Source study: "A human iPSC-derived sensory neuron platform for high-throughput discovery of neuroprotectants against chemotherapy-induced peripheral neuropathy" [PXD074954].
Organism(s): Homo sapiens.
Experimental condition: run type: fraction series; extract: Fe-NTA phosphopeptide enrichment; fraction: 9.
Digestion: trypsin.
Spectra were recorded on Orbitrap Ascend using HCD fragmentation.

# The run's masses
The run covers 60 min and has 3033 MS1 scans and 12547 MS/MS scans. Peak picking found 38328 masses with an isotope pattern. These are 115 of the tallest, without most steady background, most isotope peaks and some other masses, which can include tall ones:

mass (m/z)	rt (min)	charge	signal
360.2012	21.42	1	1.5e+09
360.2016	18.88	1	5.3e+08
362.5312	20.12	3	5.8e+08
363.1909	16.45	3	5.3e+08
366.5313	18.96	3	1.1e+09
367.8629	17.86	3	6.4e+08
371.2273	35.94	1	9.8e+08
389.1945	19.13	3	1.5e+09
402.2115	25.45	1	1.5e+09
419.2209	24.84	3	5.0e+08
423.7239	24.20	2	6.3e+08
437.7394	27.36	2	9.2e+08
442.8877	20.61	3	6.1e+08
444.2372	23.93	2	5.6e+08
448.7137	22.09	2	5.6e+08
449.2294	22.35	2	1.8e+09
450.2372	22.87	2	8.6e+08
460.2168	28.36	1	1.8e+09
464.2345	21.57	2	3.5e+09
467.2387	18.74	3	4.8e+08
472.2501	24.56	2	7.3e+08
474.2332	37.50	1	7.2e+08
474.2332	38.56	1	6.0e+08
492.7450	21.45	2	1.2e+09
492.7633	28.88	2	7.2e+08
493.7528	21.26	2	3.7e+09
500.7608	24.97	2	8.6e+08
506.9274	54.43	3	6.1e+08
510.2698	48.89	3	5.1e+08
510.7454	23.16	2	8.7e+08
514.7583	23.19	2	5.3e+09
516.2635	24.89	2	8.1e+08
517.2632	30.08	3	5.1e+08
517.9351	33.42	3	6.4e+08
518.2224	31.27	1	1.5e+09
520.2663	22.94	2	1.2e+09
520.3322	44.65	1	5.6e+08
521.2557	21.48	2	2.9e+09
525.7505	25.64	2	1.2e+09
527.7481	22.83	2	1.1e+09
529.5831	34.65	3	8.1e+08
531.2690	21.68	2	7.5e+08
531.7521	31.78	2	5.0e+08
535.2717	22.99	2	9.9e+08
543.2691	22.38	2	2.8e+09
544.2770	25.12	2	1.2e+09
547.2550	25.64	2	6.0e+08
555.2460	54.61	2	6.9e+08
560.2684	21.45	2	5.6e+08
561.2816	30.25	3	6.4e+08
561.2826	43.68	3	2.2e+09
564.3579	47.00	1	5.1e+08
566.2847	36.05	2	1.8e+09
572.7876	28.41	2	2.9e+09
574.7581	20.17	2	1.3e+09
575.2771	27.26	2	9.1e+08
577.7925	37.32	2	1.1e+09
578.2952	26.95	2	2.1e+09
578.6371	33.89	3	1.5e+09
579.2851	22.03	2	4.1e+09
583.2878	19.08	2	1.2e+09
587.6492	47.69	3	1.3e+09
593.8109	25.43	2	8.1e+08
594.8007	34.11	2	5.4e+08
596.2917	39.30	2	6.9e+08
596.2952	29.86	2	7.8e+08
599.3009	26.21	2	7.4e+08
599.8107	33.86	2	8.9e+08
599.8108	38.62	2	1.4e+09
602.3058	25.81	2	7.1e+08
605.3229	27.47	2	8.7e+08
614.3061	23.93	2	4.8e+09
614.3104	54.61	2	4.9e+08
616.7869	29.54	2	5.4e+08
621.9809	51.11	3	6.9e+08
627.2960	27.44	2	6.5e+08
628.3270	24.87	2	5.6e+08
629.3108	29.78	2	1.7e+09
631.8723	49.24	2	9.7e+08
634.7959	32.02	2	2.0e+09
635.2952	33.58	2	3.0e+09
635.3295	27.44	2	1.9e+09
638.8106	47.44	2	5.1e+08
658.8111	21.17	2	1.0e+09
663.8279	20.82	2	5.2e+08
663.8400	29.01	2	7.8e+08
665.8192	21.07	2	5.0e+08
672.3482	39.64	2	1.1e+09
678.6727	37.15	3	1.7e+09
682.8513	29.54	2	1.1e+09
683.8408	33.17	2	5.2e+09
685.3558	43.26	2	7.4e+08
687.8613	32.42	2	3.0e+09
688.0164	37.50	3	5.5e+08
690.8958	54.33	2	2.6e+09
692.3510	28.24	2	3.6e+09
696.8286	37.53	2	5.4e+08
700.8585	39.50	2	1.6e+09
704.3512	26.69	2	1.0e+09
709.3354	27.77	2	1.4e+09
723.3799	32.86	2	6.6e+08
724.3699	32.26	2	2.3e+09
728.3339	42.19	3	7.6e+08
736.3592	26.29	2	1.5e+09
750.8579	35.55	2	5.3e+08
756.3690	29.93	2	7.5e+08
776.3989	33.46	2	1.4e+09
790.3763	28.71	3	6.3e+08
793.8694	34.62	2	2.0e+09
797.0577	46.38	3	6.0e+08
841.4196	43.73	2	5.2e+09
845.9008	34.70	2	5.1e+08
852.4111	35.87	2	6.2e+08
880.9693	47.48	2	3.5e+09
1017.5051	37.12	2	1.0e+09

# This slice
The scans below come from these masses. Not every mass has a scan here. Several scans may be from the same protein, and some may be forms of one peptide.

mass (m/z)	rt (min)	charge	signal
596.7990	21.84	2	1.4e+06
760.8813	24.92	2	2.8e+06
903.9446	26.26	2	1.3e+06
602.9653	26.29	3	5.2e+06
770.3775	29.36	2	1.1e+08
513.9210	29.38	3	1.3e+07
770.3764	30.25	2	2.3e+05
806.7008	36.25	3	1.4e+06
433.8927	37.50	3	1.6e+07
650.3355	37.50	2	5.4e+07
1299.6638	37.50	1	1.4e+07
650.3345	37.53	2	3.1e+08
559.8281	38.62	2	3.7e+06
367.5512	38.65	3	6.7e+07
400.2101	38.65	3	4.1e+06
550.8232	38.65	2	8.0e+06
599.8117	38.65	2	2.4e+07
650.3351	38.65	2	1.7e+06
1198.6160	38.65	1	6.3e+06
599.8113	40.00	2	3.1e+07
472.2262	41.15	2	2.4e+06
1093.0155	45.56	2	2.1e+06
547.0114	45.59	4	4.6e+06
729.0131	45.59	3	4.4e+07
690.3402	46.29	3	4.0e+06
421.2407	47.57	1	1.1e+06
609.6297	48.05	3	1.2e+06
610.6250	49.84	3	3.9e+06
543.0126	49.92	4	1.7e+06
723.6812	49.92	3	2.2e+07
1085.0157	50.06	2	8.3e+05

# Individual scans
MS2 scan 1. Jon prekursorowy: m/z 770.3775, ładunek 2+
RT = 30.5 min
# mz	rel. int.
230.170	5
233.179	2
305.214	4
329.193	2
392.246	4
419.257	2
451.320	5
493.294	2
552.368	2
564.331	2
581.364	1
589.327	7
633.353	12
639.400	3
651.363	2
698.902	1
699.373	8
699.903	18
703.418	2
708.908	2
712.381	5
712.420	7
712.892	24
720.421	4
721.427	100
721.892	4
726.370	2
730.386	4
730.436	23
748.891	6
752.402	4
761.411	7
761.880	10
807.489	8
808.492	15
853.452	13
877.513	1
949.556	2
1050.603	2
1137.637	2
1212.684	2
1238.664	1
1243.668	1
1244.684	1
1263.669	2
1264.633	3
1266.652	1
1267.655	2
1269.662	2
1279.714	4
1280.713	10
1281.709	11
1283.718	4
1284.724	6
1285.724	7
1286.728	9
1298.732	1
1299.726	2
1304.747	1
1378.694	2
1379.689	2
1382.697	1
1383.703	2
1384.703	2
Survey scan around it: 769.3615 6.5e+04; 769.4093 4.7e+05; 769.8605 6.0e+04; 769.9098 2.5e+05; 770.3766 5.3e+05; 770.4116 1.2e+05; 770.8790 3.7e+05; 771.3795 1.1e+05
Best candidate: [TMTpro]-NTS[Phospho]PGPVSSPGR - 80%; alternatively [TMTpro]-NT[Phospho]SPGPVSSPGR - 5%
The site of the modification is ambiguous.
Protein: Proline-rich protein 36 (PRR36, Q9H6K5)
Annotated peaks (best match): 329.193 is y3, 699.373 is y7, 853.452 is y9, 419.257 is b1, 589.327 is b3-H3PO4, 1267.655 is b11-H3PO4, 305.214 is cleaved tag

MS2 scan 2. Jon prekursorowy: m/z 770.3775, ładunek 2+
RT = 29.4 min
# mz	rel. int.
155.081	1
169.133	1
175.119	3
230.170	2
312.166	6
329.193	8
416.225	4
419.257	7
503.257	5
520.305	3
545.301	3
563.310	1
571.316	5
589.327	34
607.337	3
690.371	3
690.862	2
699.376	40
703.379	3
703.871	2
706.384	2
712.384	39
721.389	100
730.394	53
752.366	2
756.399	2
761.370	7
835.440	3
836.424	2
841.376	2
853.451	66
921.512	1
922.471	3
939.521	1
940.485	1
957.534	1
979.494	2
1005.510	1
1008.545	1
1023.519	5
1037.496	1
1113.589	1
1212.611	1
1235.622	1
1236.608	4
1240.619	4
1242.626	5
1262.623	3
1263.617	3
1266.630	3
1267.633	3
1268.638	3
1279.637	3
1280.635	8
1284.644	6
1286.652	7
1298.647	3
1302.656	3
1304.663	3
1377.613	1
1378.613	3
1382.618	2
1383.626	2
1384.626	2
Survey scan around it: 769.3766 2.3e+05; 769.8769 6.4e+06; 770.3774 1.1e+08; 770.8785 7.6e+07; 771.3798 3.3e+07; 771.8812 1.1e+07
Best candidate: [TMTpro]-NTS[Phospho]PGPVSSPGR - 98%
Protein: Proline-rich protein 36 (PRR36, Q9H6K5)
Annotated peaks: 175.119 is y1, 329.193 is y3, 416.225 is y4, 503.257 is y5, 699.376 is y7, 756.399 is y8, 853.451 is y9, 419.257 is b1, 520.305 is b2, 841.376 is b5, 1037.496 is b7, 312.166 is y3-NH3, 835.440 is y9-H2O, 836.424 is y9-NH3, 922.471 is y10-H3PO4, 1023.519 is y11-H3PO4, 589.327 is b3-H3PO4, 939.521 is b7-H3PO4, 1113.589 is b9-H3PO4, 721.389 is parent-H3PO4++, 761.370 is parent-H2O++, 155.081 is PG internal

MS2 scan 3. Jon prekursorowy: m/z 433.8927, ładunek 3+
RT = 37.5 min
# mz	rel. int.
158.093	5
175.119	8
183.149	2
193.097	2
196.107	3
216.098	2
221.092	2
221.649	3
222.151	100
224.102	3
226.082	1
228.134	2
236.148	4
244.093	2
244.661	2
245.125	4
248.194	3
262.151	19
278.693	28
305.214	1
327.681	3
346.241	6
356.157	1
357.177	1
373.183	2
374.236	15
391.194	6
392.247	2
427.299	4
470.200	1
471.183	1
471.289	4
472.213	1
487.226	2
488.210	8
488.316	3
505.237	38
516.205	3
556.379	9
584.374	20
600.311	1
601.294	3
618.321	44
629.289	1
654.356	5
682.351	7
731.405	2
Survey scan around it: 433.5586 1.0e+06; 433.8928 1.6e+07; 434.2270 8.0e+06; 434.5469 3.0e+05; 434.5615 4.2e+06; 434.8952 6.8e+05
Best candidate: [TMTpro]-S[Phospho]PIINESR - 99%
Protein: Serine/threonine-protein kinase PRP4 homolog (PRP4K, Q13523)
Annotated peaks: 175.119 is y1, 262.151 is y2, 391.194 is y3, 505.237 is y4, 618.321 is y5, 731.405 is y6, 472.213 is b1, 682.351 is b3, 158.093 is y1-NH3, 245.125 is y2-NH3, 373.183 is y3-H2O, 487.226 is y4-H2O, 488.210 is y4-NH3, 600.311 is y5-H2O, 601.294 is y5-NH3, 471.289 is b2-H3PO4, 584.374 is b3-H3PO4, 654.356 is a3, 216.098 is NE-CO internal, 226.082 is NE-H2O internal, 228.134 is IN internal, 244.093 is NE internal, 357.177 is INE internal, 305.214 is cleaved tag

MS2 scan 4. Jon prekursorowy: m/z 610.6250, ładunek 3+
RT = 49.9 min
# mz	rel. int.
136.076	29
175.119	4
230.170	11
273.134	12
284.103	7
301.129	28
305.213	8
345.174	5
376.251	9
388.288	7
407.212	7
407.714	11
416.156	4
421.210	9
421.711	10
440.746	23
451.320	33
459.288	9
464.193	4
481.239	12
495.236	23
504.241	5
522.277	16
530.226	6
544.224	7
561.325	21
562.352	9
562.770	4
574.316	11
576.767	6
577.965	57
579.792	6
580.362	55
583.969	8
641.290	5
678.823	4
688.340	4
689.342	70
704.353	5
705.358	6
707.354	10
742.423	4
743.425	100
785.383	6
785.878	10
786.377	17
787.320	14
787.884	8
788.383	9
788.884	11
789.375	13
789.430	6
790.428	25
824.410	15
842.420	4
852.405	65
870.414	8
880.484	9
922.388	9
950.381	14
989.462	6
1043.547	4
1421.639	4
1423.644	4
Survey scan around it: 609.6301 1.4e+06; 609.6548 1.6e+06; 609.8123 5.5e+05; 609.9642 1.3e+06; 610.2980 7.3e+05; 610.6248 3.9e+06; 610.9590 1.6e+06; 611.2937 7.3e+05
Best candidate: [TMTpro]-AT[Phospho]DDYHYEK[TMTpro] - 99%
Protein: Splicing factor C9orf78 (C9orf78, Q9NZ63)
Annotated peaks: 451.320 is y1, 580.362 is y2, 743.425 is y3, 880.484 is y4, 440.746 is y4++, 1043.547 is y5, 522.277 is y5++, 579.792 is y6++, 376.251 is b1, 787.320 is b4, 950.381 is b5, 544.224 is b6++, 562.352 is y2-H2O, 678.823 is y8-H3PO4++, 459.288 is b2-H3PO4, 574.316 is b3-H3PO4, 689.342 is b4-H3PO4, 852.405 is b5-H3PO4, 989.462 is b6-H3PO4, 495.236 is b6-H3PO4++, 576.767 is b7-H3PO4++, 641.290 is b8-H3PO4++, 922.388 is a5, 577.965 is parent-H3PO4+++, 273.134 is YH-CO internal, 301.129 is YH internal, 416.156 is DYH internal, 464.193 is YHY internal, 136.076 is immonium Y, 305.213 is cleaved tag

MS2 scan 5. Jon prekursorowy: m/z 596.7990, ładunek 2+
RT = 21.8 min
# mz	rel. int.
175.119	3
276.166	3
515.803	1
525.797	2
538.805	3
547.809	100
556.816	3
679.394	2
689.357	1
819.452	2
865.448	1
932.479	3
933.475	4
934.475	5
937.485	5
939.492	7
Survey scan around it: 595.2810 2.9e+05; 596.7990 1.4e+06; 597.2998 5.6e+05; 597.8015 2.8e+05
Best candidate: [TMTpro]-TTTAAS[Phospho]TR - 90%
Protein: IQ domain-containing protein E (IQCE, Q6IPM2)
Annotated peaks: 175.119 is y1, 276.166 is y2, 679.394 is b4, 689.357 is y7-H3PO4, 819.452 is b6-H3PO4, 547.809 is parent-H3PO4++

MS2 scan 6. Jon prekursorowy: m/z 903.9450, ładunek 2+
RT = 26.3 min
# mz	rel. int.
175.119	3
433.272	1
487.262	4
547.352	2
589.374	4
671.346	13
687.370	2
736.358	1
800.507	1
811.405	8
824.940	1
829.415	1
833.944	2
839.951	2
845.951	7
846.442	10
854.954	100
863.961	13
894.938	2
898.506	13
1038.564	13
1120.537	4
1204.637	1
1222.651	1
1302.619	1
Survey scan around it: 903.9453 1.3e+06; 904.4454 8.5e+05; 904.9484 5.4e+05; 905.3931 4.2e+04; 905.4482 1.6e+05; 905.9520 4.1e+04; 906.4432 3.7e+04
Best candidate: [TMTpro]-QRPPDAS[Phospho]PSPGSAR - 90%
Protein: Dapper homolog 3 (DACT3, Q96B18)
Annotated peaks: 175.119 is y1, 487.262 is y5, 671.346 is y7, 433.272 is b1, 589.374 is b2, 898.506 is b5, 811.405 is y9-H3PO4, 1120.537 is y12-H3PO4, 1038.564 is b7-H3PO4, 1222.651 is b9-H3PO4, 1302.619 is b9-H2O, 854.954 is parent-H3PO4++, 894.938 is parent-H2O++

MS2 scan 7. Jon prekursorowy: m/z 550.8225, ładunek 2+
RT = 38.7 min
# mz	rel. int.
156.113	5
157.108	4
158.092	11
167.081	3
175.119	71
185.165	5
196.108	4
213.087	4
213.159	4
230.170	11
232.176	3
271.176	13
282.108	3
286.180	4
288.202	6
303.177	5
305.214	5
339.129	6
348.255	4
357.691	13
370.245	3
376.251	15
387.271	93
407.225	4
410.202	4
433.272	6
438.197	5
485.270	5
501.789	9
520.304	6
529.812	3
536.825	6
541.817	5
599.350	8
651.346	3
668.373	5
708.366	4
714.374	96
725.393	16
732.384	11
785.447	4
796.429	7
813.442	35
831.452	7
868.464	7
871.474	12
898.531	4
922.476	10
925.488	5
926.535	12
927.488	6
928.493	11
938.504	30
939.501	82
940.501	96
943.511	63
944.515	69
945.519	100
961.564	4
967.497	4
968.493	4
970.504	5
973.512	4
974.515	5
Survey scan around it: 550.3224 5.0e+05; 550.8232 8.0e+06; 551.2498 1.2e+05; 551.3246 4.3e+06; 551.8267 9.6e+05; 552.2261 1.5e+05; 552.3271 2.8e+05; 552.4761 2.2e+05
Best candidate: [TMTpro]-AGS[Dehydrated]PDVLR - 75%
Protein: Zinc finger protein 740 (ZNF740, Q8NDX6), if the peptide is right
Annotated peaks: 175.119 is y1, 288.202 is y2, 387.271 is y3, 668.373 is y6, 725.393 is y7, 376.251 is b1, 433.272 is b2, 599.350 is b4, 714.374 is b5, 813.442 is b6, 157.108 is y1-H2O, 158.092 is y1-NH3, 271.176 is y2-NH3, 370.245 is y3-NH3, 485.270 is y4-NH3, 651.346 is y6-NH3, 708.366 is y7-NH3, 348.255 is a1, 785.447 is a6, 541.817 is parent-H2O++, 282.108 is S[Dehydrated]PD internal, 339.129 is GS[Dehydrated]PD internal, 305.214 is cleaved tag

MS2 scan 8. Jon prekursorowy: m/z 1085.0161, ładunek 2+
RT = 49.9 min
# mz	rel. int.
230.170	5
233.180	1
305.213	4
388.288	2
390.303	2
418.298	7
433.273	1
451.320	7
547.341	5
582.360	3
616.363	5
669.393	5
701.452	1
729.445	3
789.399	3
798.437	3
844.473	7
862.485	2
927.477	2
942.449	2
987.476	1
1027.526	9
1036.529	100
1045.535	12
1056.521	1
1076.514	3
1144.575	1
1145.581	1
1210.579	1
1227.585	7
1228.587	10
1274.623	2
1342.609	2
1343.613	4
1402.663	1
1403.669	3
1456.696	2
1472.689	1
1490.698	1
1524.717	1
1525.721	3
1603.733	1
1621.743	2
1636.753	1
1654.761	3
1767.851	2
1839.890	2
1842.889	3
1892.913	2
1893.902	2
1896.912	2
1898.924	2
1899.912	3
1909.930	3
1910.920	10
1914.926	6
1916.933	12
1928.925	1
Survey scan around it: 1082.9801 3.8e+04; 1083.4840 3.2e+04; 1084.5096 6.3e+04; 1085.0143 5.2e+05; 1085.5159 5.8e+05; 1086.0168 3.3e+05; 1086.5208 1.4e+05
Best candidate: [TMTpro]-LES[Phospho]IDGNEEESMK[TMTpro] - 99%
Protein: Gem-associated protein 5 (GEMIN5, Q8TEQ6)
Annotated peaks: 451.320 is y1, 582.360 is y2, 669.393 is y3, 798.437 is y4, 927.477 is y5, 1056.521 is y6, 1227.585 is y8, 1342.609 is y9, 418.298 is b1, 547.341 is b2, 942.449 is b5, 1524.717 is y11-H3PO4, 616.363 is b3-H3PO4, 729.445 is b4-H3PO4, 844.473 is b5-H3PO4, 1144.575 is b8-H3PO4, 1402.663 is b10-H3PO4, 390.303 is a1, 1076.514 is parent-NH3++, 305.213 is cleaved tag, 1145.581 is b8-H3PO4 iso1, 1228.587 is y8 iso1

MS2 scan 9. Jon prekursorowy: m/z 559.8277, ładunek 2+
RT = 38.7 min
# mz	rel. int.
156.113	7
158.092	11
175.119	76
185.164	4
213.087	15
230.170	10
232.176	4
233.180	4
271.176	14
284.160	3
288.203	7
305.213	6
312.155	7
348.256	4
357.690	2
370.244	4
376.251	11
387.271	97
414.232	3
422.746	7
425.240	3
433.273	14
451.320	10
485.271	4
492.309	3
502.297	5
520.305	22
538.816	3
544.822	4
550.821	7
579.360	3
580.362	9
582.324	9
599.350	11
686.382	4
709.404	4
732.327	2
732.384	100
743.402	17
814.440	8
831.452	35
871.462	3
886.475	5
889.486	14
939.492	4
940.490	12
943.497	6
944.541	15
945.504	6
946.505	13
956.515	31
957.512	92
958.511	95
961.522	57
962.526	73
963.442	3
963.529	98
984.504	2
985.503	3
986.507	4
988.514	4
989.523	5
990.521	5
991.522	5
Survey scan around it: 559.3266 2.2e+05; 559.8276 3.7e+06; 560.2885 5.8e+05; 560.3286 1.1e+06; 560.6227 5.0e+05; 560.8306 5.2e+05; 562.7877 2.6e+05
Best candidate: [TMTpro]-AGSPDVLR - 99%
Protein: Zinc finger protein 740 (ZNF740, Q8NDX6)
Annotated peaks: 175.119 is y1, 288.203 is y2, 387.271 is y3, 502.297 is y4, 599.350 is y5, 686.382 is y6, 743.402 is y7, 376.251 is b1, 433.273 is b2, 520.305 is b3, 732.384 is b5, 831.452 is b6, 944.541 is b7, 158.092 is y1-NH3, 271.176 is y2-NH3, 370.244 is y3-NH3, 485.271 is y4-NH3, 582.324 is y5-NH3, 348.256 is a1, 492.309 is a3, 550.821 is parent-H2O++, 213.087 is PD internal, 312.155 is PDV internal, 425.240 is PDVL internal, 305.213 is cleaved tag

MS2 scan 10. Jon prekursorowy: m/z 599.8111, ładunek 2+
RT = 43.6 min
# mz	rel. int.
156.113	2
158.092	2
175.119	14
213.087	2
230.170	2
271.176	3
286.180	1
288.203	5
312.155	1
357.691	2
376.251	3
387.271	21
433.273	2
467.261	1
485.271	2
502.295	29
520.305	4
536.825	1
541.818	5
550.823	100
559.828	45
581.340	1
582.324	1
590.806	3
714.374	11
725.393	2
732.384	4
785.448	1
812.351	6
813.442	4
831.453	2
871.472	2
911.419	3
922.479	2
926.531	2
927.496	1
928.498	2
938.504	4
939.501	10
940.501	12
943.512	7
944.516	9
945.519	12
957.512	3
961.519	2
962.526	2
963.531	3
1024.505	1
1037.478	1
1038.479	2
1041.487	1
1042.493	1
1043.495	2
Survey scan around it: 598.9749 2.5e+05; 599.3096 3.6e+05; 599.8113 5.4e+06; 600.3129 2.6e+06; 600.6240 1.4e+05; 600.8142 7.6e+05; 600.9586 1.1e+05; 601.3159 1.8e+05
Compared with scan 9, this peptide measures about 79.97 Da heavier. The peaks in common include that scan's b1, b2, y1, y2, y3 and y4. Shifted by that mass: scan 9's b5 to 812.351, b6 to 911.419, b7 to 1024.505.
Best candidate: [TMTpro]-AGS[Phospho]PDVLR - 99%
Protein: Zinc finger protein 740 (ZNF740, Q8NDX6)
Annotated peaks: 175.119 is y1, 288.203 is y2, 387.271 is y3, 502.295 is y4, 376.251 is b1, 433.273 is b2, 812.351 is b5, 911.419 is b6, 1024.505 is b7, 158.092 is y1-NH3, 271.176 is y2-NH3, 485.271 is y4-NH3, 581.340 is y5-H2O, 582.324 is y5-NH3, 725.393 is y7-H3PO4, 714.374 is b5-H3PO4, 813.442 is b6-H3PO4, 926.531 is b7-H3PO4, 550.823 is parent-H3PO4++, 590.806 is parent-H2O++, 213.087 is PD internal, 312.155 is PDV internal

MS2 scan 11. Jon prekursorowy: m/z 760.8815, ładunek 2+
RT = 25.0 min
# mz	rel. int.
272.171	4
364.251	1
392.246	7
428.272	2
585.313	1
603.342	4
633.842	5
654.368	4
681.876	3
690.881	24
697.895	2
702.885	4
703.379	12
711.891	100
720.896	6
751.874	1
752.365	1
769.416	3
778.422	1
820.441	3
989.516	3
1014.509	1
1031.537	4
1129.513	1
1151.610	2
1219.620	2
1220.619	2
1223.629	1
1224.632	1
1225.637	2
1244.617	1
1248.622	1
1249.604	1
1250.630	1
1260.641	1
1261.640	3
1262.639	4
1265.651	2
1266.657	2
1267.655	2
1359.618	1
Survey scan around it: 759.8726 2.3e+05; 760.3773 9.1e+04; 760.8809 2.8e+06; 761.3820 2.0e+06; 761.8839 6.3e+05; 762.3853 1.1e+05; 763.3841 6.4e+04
Best candidate: [TMTpro]-SPNPS[Phospho]PERPR - 99%
Protein: Centrosomal protein of 89 kDa (CEP89, Q96ST8)
Annotated peaks: 272.171 is y2, 428.272 is y3, 654.368 is y5, 1129.513 is y9, 392.246 is b1, 603.342 is b3, 820.441 is y7-H3PO4, 1031.537 is y9-H3PO4, 769.416 is b5-H3PO4, 1151.610 is b8-H3PO4, 364.251 is a1, 711.891 is parent-H3PO4++, 751.874 is parent-H2O++, 752.365 is parent-NH3++

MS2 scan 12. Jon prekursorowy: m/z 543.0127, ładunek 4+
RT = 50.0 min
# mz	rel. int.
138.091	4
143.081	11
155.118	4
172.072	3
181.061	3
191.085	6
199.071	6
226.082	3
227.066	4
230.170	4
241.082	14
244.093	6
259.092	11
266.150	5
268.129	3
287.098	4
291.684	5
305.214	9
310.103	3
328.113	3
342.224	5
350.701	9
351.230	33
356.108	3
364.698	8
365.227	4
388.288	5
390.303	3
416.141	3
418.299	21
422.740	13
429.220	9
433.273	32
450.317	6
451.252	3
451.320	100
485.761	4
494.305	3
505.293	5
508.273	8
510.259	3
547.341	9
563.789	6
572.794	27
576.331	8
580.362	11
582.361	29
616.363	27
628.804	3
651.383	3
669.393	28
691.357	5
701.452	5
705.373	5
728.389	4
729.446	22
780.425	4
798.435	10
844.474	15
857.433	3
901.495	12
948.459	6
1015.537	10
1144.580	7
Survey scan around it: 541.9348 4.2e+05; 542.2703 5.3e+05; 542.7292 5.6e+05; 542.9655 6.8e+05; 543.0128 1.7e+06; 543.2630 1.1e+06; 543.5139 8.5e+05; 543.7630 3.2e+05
The same neutral mass as scan 8, in a different charge state and at about the same time. Shared peaks include that scan's b1, b2, y1, y2, y3 and y4.
Best candidate: [TMTpro]-LES[Phospho]IDGNEEESMK[TMTpro] - 99%
Protein: Gem-associated protein 5 (GEMIN5, Q8TEQ6)
Annotated peaks: 451.320 is y1, 582.361 is y2, 291.684 is y2++, 669.393 is y3, 798.435 is y4, 418.299 is b1, 547.341 is b2, 651.383 is y3-H2O, 780.425 is y4-H2O, 616.363 is b3-H3PO4, 729.446 is b4-H3PO4, 844.474 is b5-H3PO4, 901.495 is b6-H3PO4, 1015.537 is b7-H3PO4, 1144.580 is b8-H3PO4, 390.303 is a1, 172.072 is GN internal, 226.082 is NE-H2O internal, 241.082 is EE-H2O internal, 244.093 is NE internal, 259.092 is EE internal, 287.098 is DGN internal, 416.141 is DGNE internal, 305.214 is cleaved tag

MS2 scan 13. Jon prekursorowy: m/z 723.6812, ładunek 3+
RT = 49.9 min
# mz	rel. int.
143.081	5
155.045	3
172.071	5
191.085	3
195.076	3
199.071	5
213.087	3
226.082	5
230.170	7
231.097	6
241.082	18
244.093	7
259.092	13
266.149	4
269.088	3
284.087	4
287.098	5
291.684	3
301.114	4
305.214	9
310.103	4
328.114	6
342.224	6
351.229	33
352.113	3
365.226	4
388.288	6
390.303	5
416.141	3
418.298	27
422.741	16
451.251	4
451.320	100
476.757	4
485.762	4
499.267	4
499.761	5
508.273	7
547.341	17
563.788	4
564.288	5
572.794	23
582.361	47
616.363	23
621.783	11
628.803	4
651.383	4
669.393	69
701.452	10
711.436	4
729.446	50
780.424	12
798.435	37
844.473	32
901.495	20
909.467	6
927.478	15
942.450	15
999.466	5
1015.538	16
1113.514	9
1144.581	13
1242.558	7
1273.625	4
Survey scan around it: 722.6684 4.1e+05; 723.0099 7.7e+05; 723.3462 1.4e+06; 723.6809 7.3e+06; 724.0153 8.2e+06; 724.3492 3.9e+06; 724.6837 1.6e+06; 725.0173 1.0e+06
Same neutral mass as scan 12, in a different charge state and at about the same time. Recurring here: scan 12's b1, b2, y1, y2, y2++, y3 and y4.
Best candidate: [TMTpro]-LES[Phospho]IDGNEEESMK[TMTpro] - 99%
Protein: Gem-associated protein 5 (GEMIN5, Q8TEQ6)
Annotated peaks: 451.320 is y1, 582.361 is y2, 291.684 is y2++, 669.393 is y3, 798.435 is y4, 927.478 is y5, 418.298 is b1, 547.341 is b2, 942.450 is b5, 999.466 is b6, 1113.514 is b7, 1242.558 is b8, 651.383 is y3-H2O, 780.424 is y4-H2O, 909.467 is y5-H2O, 616.363 is b3-H3PO4, 729.446 is b4-H3PO4, 844.473 is b5-H3PO4, 901.495 is b6-H3PO4, 1015.538 is b7-H3PO4, 1144.581 is b8-H3PO4, 1273.625 is b9-H3PO4, 390.303 is a1, 172.071 is GN internal, 226.082 is NE-H2O internal, 231.097 is EE-CO internal, 241.082 is EE-H2O internal, 244.093 is NE internal, 259.092 is EE internal, 287.098 is DGN internal, 301.114 is GNE internal, 416.141 is DGNE internal, 305.214 is cleaved tag

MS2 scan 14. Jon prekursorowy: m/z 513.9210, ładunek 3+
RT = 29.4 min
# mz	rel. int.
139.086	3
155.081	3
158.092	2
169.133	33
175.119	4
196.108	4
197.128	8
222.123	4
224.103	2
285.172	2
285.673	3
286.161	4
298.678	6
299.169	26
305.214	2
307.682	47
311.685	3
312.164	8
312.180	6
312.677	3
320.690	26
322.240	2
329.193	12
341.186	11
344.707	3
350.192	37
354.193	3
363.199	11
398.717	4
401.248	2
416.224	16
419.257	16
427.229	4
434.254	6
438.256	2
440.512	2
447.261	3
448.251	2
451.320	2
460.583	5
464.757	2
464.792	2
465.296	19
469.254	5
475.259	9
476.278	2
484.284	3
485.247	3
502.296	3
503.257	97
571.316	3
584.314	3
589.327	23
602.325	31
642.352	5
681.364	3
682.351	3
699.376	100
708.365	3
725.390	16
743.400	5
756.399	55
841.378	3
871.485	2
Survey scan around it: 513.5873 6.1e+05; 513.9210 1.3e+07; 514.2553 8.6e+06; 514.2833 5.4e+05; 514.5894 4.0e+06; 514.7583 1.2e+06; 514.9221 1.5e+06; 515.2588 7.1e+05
The same neutral mass as scan 2, in a different charge state and at about the same time. The peaks in common include that scan's b1, b5, y1, y3, y4, y5, y7 and y8.
Best candidate: [TMTpro]-NTS[Phospho]PGPVSSPGR - 70%; alternatively [TMTpro]-NT[Phospho]SPGPVSSPGR - 25%
The site of the modification is ambiguous.
Protein: Proline-rich protein 36 (PRR36, Q9H6K5)
Annotated peaks (best match): 175.119 is y1, 329.193 is y3, 416.224 is y4, 503.257 is y5, 602.325 is y6, 699.376 is y7, 350.192 is y7++, 756.399 is y8, 427.229 is y9++, 419.257 is b1, 841.378 is b5, 158.092 is y1-NH3, 312.164 is y3-NH3, 485.247 is y5-H2O, 584.314 is y6-H2O, 681.364 is y7-H2O, 682.351 is y7-NH3, 341.186 is y7-H2O++, 502.296 is b2-H2O, 589.327 is b3-H3PO4, 743.400 is b5-H3PO4, 155.081 is PG internal, 169.133 is PV-CO internal, 197.128 is PV internal, 305.214 is cleaved tag

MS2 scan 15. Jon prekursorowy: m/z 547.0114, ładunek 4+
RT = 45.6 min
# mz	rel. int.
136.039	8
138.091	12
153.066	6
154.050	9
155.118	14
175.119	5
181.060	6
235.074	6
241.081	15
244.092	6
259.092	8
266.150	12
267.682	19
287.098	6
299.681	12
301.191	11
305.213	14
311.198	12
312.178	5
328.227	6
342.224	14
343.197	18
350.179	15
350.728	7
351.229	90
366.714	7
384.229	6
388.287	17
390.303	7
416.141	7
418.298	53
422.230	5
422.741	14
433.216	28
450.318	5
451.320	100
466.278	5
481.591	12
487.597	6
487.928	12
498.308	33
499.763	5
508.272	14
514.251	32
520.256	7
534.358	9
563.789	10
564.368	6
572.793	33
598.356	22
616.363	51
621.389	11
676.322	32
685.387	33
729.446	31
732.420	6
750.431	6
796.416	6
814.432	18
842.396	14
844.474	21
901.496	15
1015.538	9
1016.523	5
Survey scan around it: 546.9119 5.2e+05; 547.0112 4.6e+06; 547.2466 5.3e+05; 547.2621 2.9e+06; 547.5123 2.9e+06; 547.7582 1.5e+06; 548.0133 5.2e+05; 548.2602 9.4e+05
Relative to scan 13, this peptide measures about 15.99 Da heavier. Recurring here: that scan's b1 and y1. Shifted by that mass, divided by the ion's charge: that scan's y2 to 598.356, y2++ to 299.681, y3 to 685.387, y4 to 814.432.
Best candidate: [TMTpro]-LES[Phospho]IDGNEEESM[Oxidation]K[TMTpro] - 99%
Protein: Gem-associated protein 5 (GEMIN5, Q8TEQ6)
Annotated peaks: 451.320 is y1, 598.356 is y2, 299.681 is y2++, 685.387 is y3, 343.197 is y3++, 814.432 is y4, 418.298 is b1, 534.358 is y2-CH4SO, 267.682 is y2-CH4SO++, 621.389 is y3-CH4SO, 311.198 is y3-CH4SO++, 750.431 is y4-CH4SO, 796.416 is y4-H2O, 616.363 is b3-H3PO4, 729.446 is b4-H3PO4, 844.474 is b5-H3PO4, 901.496 is b6-H3PO4, 1015.538 is b7-H3PO4, 390.303 is a1, 287.098 is DGN internal, 416.141 is DGNE internal, 305.213 is cleaved tag

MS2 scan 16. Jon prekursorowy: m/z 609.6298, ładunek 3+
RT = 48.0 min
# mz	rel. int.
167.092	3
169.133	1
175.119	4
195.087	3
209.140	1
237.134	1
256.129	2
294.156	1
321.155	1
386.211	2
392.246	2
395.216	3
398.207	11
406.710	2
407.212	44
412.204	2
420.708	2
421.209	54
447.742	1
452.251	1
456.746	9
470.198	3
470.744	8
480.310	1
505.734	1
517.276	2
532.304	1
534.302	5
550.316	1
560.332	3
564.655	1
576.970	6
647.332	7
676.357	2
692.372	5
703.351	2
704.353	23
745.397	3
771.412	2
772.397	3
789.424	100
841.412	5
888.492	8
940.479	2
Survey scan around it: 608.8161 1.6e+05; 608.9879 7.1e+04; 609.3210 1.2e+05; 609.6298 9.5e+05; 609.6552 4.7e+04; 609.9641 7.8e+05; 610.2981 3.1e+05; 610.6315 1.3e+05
Best candidate: [TMTpro]-SAS[Phospho]N[Deamidated]GHVPGTPVYR - 85%
Protein: IQ domain-containing protein E (IQCE, Q6IPM2)
Annotated peaks: 175.119 is y1, 534.302 is y4, 692.372 is y6, 789.424 is y7, 395.216 is y7++, 888.492 is y8, 392.246 is b1, 470.198 is b6++, 321.155 is y2-NH3, 517.276 is y4-NH3, 771.412 is y7-H2O, 772.397 is y7-NH3, 386.211 is y7-H2O++, 532.304 is b3-H3PO4, 647.332 is b4-H3PO4, 704.353 is b5-H3PO4, 841.412 is b6-H3PO4, 421.209 is b6-H3PO4++, 940.479 is b7-H3PO4, 470.744 is b7-H3PO4++, 576.970 is parent-H3PO4+++, 167.092 is GH-CO internal, 195.087 is GH internal, 209.140 is HV-CO internal, 237.134 is HV internal, 256.129 is PGT internal, 294.156 is GHV internal, 452.251 is PGTPV internal

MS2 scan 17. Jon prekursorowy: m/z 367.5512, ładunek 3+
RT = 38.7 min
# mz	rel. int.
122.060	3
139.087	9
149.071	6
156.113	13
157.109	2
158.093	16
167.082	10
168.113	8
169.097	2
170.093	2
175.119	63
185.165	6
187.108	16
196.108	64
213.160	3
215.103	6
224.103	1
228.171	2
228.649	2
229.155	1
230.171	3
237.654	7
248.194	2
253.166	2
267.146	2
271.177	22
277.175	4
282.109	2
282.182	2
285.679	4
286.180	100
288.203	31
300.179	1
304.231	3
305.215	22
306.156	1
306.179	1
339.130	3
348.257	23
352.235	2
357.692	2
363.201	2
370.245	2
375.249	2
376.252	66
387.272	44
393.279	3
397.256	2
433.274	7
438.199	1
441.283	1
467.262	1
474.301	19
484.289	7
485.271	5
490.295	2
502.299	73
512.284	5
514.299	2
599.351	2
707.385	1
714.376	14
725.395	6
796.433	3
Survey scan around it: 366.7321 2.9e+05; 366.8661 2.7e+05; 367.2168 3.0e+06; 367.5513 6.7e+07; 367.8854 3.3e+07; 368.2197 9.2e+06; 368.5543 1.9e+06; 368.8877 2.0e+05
Against scan 9, the neutral mass is about 18.01 Da lighter. The peaks in common include that scan's b1, b2, y1, y2 and y3. Shifted by that mass: scan 9's b3 to 502.299, b5 to 714.376, y7 to 725.395.
Best candidate: [TMTpro]-AGS[Dehydrated]PDVLR - 90%
Protein: Zinc finger protein 740 (ZNF740, Q8NDX6)
Annotated peaks: 175.119 is y1, 288.203 is y2, 387.272 is y3, 300.179 is y5++, 725.395 is y7, 363.201 is y7++, 376.252 is b1, 433.274 is b2, 502.299 is b3, 599.351 is b4, 714.376 is b5, 157.109 is y1-H2O, 158.093 is y1-NH3, 271.177 is y2-NH3, 370.245 is y3-NH3, 485.271 is y4-NH3, 707.385 is y7-H2O, 484.289 is b3-H2O, 348.257 is a1, 474.301 is a3, 139.087 is S[Dehydrated]P-CO internal, 149.071 is S[Dehydrated]P-H2O internal, 167.082 is S[Dehydrated]P internal, 185.165 is VL-CO internal, 187.108 is DV-CO internal, 213.160 is VL internal, 215.103 is DV internal, 224.103 is GS[Dehydrated]P internal, 282.109 is S[Dehydrated]PD internal, 339.130 is GS[Dehydrated]PD internal, 305.215 is cleaved tag

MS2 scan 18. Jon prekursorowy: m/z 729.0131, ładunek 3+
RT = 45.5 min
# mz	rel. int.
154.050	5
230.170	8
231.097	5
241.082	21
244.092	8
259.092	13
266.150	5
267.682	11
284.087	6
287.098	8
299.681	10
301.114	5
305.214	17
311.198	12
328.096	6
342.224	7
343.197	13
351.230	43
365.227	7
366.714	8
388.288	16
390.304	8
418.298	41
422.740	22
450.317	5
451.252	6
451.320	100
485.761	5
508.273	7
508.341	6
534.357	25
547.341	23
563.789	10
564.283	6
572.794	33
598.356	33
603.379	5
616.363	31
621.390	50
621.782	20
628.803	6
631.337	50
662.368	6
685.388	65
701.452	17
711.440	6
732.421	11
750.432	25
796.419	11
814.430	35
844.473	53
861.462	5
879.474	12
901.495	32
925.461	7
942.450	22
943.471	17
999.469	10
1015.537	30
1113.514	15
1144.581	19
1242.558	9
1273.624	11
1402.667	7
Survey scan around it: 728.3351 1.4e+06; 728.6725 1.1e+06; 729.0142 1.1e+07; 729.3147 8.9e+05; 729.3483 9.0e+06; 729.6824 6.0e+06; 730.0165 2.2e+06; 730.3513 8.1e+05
The same neutral mass as scan 15, in a different charge state and at about the same time. Shared peaks include that scan's b1, y1, y2, y2++, y3, y3++ and y4.
Best candidate: [TMTpro]-LES[Phospho]IDGNEEESM[Oxidation]K[TMTpro] - 99%
Protein: Gem-associated protein 5 (GEMIN5, Q8TEQ6)
Annotated peaks: 451.320 is y1, 598.356 is y2, 299.681 is y2++, 685.388 is y3, 343.197 is y3++, 814.430 is y4, 943.471 is y5, 418.298 is b1, 547.341 is b2, 942.450 is b5, 999.469 is b6, 1113.514 is b7, 1242.558 is b8, 534.357 is y2-CH4SO, 267.682 is y2-CH4SO++, 621.390 is y3-CH4SO, 311.198 is y3-CH4SO++, 750.432 is y4-CH4SO, 796.419 is y4-H2O, 879.474 is y5-CH4SO, 925.461 is y5-H2O, 616.363 is b3-H3PO4, 844.473 is b5-H3PO4, 901.495 is b6-H3PO4, 1015.537 is b7-H3PO4, 1144.581 is b8-H3PO4, 1273.624 is b9-H3PO4, 1402.667 is b10-H3PO4, 390.304 is a1, 231.097 is EE-CO internal, 241.082 is EE-H2O internal, 244.092 is NE internal, 259.092 is EE internal, 287.098 is DGN internal, 301.114 is GNE internal, 305.214 is cleaved tag

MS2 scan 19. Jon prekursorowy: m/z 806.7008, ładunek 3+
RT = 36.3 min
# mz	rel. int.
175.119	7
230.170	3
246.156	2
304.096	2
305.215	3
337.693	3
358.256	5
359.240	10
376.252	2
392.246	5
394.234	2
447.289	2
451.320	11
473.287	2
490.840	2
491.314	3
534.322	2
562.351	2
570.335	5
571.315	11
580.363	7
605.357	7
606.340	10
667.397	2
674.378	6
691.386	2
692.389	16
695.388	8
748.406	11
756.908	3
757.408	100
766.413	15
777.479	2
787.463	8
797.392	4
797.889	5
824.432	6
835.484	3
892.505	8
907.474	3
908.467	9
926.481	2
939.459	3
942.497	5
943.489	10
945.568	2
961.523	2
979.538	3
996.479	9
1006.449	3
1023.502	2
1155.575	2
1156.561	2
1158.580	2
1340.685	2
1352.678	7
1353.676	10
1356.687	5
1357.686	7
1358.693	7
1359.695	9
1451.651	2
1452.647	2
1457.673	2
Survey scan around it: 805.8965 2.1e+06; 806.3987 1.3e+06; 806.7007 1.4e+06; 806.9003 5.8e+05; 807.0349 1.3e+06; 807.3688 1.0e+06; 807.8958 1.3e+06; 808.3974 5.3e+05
Best candidate: [TMTpro]-AASASISSM[Oxidation]S[Phospho]EGDEDEK[TMTpro] - 90%; alternatively [TMTpro]-AASASISS[Phospho]M[Oxidation]SEGDEDEK[TMTpro] - 5%
The site of the modification is ambiguous.
Protein: Choline-phosphate cytidylyltransferase B (PCYT1B, Q9Y5K3)
Annotated peaks (best match): 451.320 is y1, 580.363 is y2, 695.388 is y3, 824.432 is y4, 939.459 is y5, 996.479 is y6, 376.252 is b1, 447.289 is b2, 534.322 is b3, 605.357 is b4, 692.389 is b5, 892.505 is b7, 979.538 is b8, 562.351 is y2-H2O, 674.378 is b5-H2O, 787.463 is b6-H2O, 961.523 is b8-H2O, 305.215 is cleaved tag

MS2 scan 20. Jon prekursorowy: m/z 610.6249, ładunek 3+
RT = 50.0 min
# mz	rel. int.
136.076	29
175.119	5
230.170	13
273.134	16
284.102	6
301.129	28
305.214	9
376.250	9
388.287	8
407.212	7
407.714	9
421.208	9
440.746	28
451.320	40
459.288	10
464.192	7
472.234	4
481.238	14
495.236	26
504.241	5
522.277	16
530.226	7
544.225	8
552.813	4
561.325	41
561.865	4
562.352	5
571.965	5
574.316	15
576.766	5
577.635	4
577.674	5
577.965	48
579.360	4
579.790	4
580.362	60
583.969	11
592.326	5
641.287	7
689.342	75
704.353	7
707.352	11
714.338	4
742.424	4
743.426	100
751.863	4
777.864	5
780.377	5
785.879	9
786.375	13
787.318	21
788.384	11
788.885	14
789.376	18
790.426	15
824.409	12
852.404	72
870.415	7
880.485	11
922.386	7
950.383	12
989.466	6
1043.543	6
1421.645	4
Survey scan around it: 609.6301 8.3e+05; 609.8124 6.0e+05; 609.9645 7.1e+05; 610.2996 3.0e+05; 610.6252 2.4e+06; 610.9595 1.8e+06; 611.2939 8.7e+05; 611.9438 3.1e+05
The same precursor as scan 4 and at about the same time. The peaks in common include scan 4's y1, y2, y3, y4, y4++, y5, y5++ and y6++.
Best candidate: [TMTpro]-AT[Phospho]DDYHYEK[TMTpro] - 99%
Protein: Splicing factor C9orf78 (C9orf78, Q9NZ63)
Annotated peaks: 451.320 is y1, 580.362 is y2, 743.426 is y3, 880.485 is y4, 440.746 is y4++, 1043.543 is y5, 522.277 is y5++, 579.790 is y6++, 376.250 is b1, 787.318 is b4, 950.383 is b5, 544.225 is b6++, 562.352 is y2-H2O, 459.288 is b2-H3PO4, 574.316 is b3-H3PO4, 689.342 is b4-H3PO4, 852.404 is b5-H3PO4, 989.466 is b6-H3PO4, 495.236 is b6-H3PO4++, 576.766 is b7-H3PO4++, 641.287 is b8-H3PO4++, 922.386 is a5, 577.965 is parent-H3PO4+++, 273.134 is YH-CO internal, 301.129 is YH internal, 464.192 is YHY internal, 136.076 is immonium Y, 305.214 is cleaved tag

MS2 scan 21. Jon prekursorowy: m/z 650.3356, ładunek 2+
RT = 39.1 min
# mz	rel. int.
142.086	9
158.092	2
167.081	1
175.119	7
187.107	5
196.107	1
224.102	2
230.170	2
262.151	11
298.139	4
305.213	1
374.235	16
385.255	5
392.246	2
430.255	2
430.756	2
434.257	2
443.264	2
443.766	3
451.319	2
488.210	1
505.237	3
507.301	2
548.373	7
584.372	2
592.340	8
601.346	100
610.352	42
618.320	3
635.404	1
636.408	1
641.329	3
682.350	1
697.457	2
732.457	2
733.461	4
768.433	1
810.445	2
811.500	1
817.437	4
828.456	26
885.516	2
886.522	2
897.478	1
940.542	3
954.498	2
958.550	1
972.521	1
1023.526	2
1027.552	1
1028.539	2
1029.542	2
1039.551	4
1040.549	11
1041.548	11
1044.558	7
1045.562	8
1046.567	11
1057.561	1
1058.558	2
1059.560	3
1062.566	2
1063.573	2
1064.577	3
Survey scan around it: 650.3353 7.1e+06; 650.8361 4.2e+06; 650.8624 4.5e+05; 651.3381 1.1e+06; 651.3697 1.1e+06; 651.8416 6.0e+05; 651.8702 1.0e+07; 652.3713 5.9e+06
Same neutral mass as scan 3, in a different charge state, but 2 min later. Recurring here: scan 3's b3, y1, y2, y4 and y5.
Best candidate: [TMTpro]-S[Phospho]PIINESR - 99%
Protein: Serine/threonine-protein kinase PRP4 homolog (PRP4K, Q13523)
Annotated peaks: 175.119 is y1, 262.151 is y2, 505.237 is y4, 618.320 is y5, 828.456 is y7, 682.350 is b3, 158.092 is y1-NH3, 488.210 is y4-NH3, 810.445 is y7-H2O, 584.372 is b3-H3PO4, 697.457 is b4-H3PO4, 811.500 is b5-H3PO4, 940.542 is b6-H3PO4, 601.346 is parent-H3PO4++, 641.329 is parent-H2O++, 305.213 is cleaved tag

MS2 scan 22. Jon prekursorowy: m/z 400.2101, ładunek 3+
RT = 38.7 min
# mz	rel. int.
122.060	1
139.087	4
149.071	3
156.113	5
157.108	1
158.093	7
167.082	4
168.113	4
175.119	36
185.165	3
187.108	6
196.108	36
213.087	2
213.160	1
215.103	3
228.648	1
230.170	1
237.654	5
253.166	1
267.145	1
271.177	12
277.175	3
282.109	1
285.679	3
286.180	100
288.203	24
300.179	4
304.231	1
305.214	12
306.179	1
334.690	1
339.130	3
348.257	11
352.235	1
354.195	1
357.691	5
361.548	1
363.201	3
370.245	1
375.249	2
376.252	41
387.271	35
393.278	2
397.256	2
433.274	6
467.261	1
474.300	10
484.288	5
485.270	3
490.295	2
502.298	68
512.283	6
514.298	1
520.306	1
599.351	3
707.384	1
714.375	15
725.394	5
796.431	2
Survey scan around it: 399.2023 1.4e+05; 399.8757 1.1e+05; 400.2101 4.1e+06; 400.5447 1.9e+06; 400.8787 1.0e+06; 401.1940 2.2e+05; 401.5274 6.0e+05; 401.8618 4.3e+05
Same neutral mass as scan 10, at another charge, but 5 min earlier. Recurring here: that scan's b1, b2, y1, y2, y3 and y4.
Best candidate: [TMTpro]-AGS[Phospho]PDVLR - 99%
Protein: Zinc finger protein 740 (ZNF740, Q8NDX6)
Annotated peaks: 175.119 is y1, 288.203 is y2, 387.271 is y3, 502.298 is y4, 599.351 is y5, 300.179 is y5++, 376.252 is b1, 433.274 is b2, 157.108 is y1-H2O, 158.093 is y1-NH3, 271.177 is y2-NH3, 370.245 is y3-NH3, 484.288 is y4-H2O, 485.270 is y4-NH3, 334.690 is y6-H3PO4++, 725.394 is y7-H3PO4, 363.201 is y7-H3PO4++, 714.375 is b5-H3PO4, 348.257 is a1, 185.165 is VL-CO internal, 187.108 is DV-CO internal, 213.087 is PD internal, 213.160 is VL internal, 215.103 is DV internal, 305.214 is cleaved tag

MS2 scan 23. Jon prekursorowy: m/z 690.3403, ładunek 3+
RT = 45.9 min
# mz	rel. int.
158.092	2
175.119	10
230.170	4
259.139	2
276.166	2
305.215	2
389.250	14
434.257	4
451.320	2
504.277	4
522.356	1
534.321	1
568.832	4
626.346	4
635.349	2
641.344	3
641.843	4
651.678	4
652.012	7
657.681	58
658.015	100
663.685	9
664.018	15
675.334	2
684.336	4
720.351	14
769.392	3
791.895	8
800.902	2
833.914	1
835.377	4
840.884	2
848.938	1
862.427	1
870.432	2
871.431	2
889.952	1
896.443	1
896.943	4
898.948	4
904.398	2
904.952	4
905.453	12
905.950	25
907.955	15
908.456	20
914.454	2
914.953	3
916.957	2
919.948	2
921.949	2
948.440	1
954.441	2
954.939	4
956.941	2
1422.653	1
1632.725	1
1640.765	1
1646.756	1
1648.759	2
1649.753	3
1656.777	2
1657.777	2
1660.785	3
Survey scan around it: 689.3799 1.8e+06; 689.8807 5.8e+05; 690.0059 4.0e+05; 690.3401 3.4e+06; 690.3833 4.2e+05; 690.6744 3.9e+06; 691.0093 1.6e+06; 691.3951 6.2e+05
Best candidate: [TMTpro]-EGGSK[TMTpro]S[Phospho]DSEDITR - 95%
Protein: Homeobox protein Meis1 (MEIS1, O00470)
Annotated peaks: 175.119 is y1, 276.166 is y2, 389.250 is y3, 504.277 is y4, 720.351 is y6, 835.377 is y7, 434.257 is b1, 534.321 is b5++, 675.334 is b7++, 840.884 is b10++, 158.092 is y1-NH3, 259.139 is y2-NH3, 904.398 is y8-H3PO4, 769.392 is y12-H3PO4++, 568.832 is b6-H3PO4++, 626.346 is b7-H3PO4++, 791.895 is b10-H3PO4++, 657.681 is parent-H3PO4+++, 684.336 is parent-H2O+++, 305.215 is cleaved tag, 658.015 is parent-H3PO4+++ iso1

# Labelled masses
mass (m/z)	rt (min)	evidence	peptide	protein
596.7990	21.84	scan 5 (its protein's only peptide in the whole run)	[TMTpro]-TTTAAS[Phospho]TR	IQCE (rests on one peptide)
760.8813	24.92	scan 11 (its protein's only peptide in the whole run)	[TMTpro]-SPNPS[Phospho]PERPR	CEP89 (rests on one peptide)
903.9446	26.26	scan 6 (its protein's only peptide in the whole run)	[TMTpro]-QRPPDAS[Phospho]PSPGSAR	DACT3 (rests on one peptide)
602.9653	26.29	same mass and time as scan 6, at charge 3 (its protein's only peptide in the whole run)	[TMTpro]-QRPPDAS[Phospho]PSPGSAR	DACT3 (rests on one peptide)
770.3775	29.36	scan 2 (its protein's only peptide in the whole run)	[TMTpro]-NTS[Phospho]PGPVSSPGR	PRR36 (rests on one peptide)
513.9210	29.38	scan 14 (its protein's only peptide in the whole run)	[TMTpro]-NTS[Phospho]PGPVSSPGR (site uncertain)	PRR36 (rests on one peptide)
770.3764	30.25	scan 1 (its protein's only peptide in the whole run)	[TMTpro]-NTS[Phospho]PGPVSSPGR (site uncertain)	PRR36 (rests on one peptide)
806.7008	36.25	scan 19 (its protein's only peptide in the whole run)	[TMTpro]-AASASISSM[Oxidation]S[Phospho]EGDEDEK[TMTpro] (site uncertain)	PCYT1B (rests on one peptide)
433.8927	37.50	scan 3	[TMTpro]-S[Phospho]PIINESR	PRP4K
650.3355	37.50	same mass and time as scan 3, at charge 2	[TMTpro]-S[Phospho]PIINESR	PRP4K
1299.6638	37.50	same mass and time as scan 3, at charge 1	[TMTpro]-S[Phospho]PIINESR	PRP4K
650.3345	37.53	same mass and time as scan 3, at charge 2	[TMTpro]-S[Phospho]PIINESR	PRP4K
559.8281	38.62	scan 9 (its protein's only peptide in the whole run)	[TMTpro]-AGSPDVLR	ZNF740 (rests on one peptide)
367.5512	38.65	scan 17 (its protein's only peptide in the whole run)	[TMTpro]-AGS[Dehydrated]PDVLR	ZNF740 (rests on one peptide)
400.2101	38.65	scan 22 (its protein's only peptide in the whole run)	[TMTpro]-AGS[Phospho]PDVLR	ZNF740 (rests on one peptide)
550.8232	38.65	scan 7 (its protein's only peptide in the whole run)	[TMTpro]-AGS[Dehydrated]PDVLR (uncertain)	ZNF740, if the peptide is right (rests on one peptide)
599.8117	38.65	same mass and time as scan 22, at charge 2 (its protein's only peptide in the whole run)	[TMTpro]-AGS[Phospho]PDVLR	ZNF740 (rests on one peptide)
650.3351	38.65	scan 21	[TMTpro]-S[Phospho]PIINESR	PRP4K
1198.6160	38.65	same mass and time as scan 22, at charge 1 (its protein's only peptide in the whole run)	[TMTpro]-AGS[Phospho]PDVLR	ZNF740 (rests on one peptide)
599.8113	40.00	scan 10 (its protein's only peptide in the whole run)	[TMTpro]-AGS[Phospho]PDVLR	ZNF740 (rests on one peptide)
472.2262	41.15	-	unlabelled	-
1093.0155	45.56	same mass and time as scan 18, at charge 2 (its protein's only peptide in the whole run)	[TMTpro]-LES[Phospho]IDGNEEESM[Oxidation]K[TMTpro]	GEMIN5 (rests on one peptide)
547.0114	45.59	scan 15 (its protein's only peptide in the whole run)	[TMTpro]-LES[Phospho]IDGNEEESM[Oxidation]K[TMTpro]	GEMIN5 (rests on one peptide)
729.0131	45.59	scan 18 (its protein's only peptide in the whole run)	[TMTpro]-LES[Phospho]IDGNEEESM[Oxidation]K[TMTpro]	GEMIN5 (rests on one peptide)
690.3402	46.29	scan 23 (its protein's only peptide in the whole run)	[TMTpro]-EGGSK[TMTpro]S[Phospho]DSEDITR	MEIS1 (rests on one peptide)
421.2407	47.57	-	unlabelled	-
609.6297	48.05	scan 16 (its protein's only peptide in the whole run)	[TMTpro]-SAS[Phospho]N[Deamidated]GHVPGTPVYR	IQCE (rests on one peptide)
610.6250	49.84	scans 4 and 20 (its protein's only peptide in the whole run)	[TMTpro]-AT[Phospho]DDYHYEK[TMTpro]	C9orf78 (rests on one peptide)
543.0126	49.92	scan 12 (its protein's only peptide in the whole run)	[TMTpro]-LES[Phospho]IDGNEEESMK[TMTpro]	GEMIN5 (rests on one peptide)
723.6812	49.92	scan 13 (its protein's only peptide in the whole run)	[TMTpro]-LES[Phospho]IDGNEEESMK[TMTpro]	GEMIN5 (rests on one peptide)
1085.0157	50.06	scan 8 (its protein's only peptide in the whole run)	[TMTpro]-LES[Phospho]IDGNEEESMK[TMTpro]	GEMIN5 (rests on one peptide)

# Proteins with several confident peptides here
- Scans 5 and 16: 2 peptides of IQ domain-containing protein E (IQCE, Q6IPM2). These scans cover residues 128-141 and 628-635 of its 695 residues.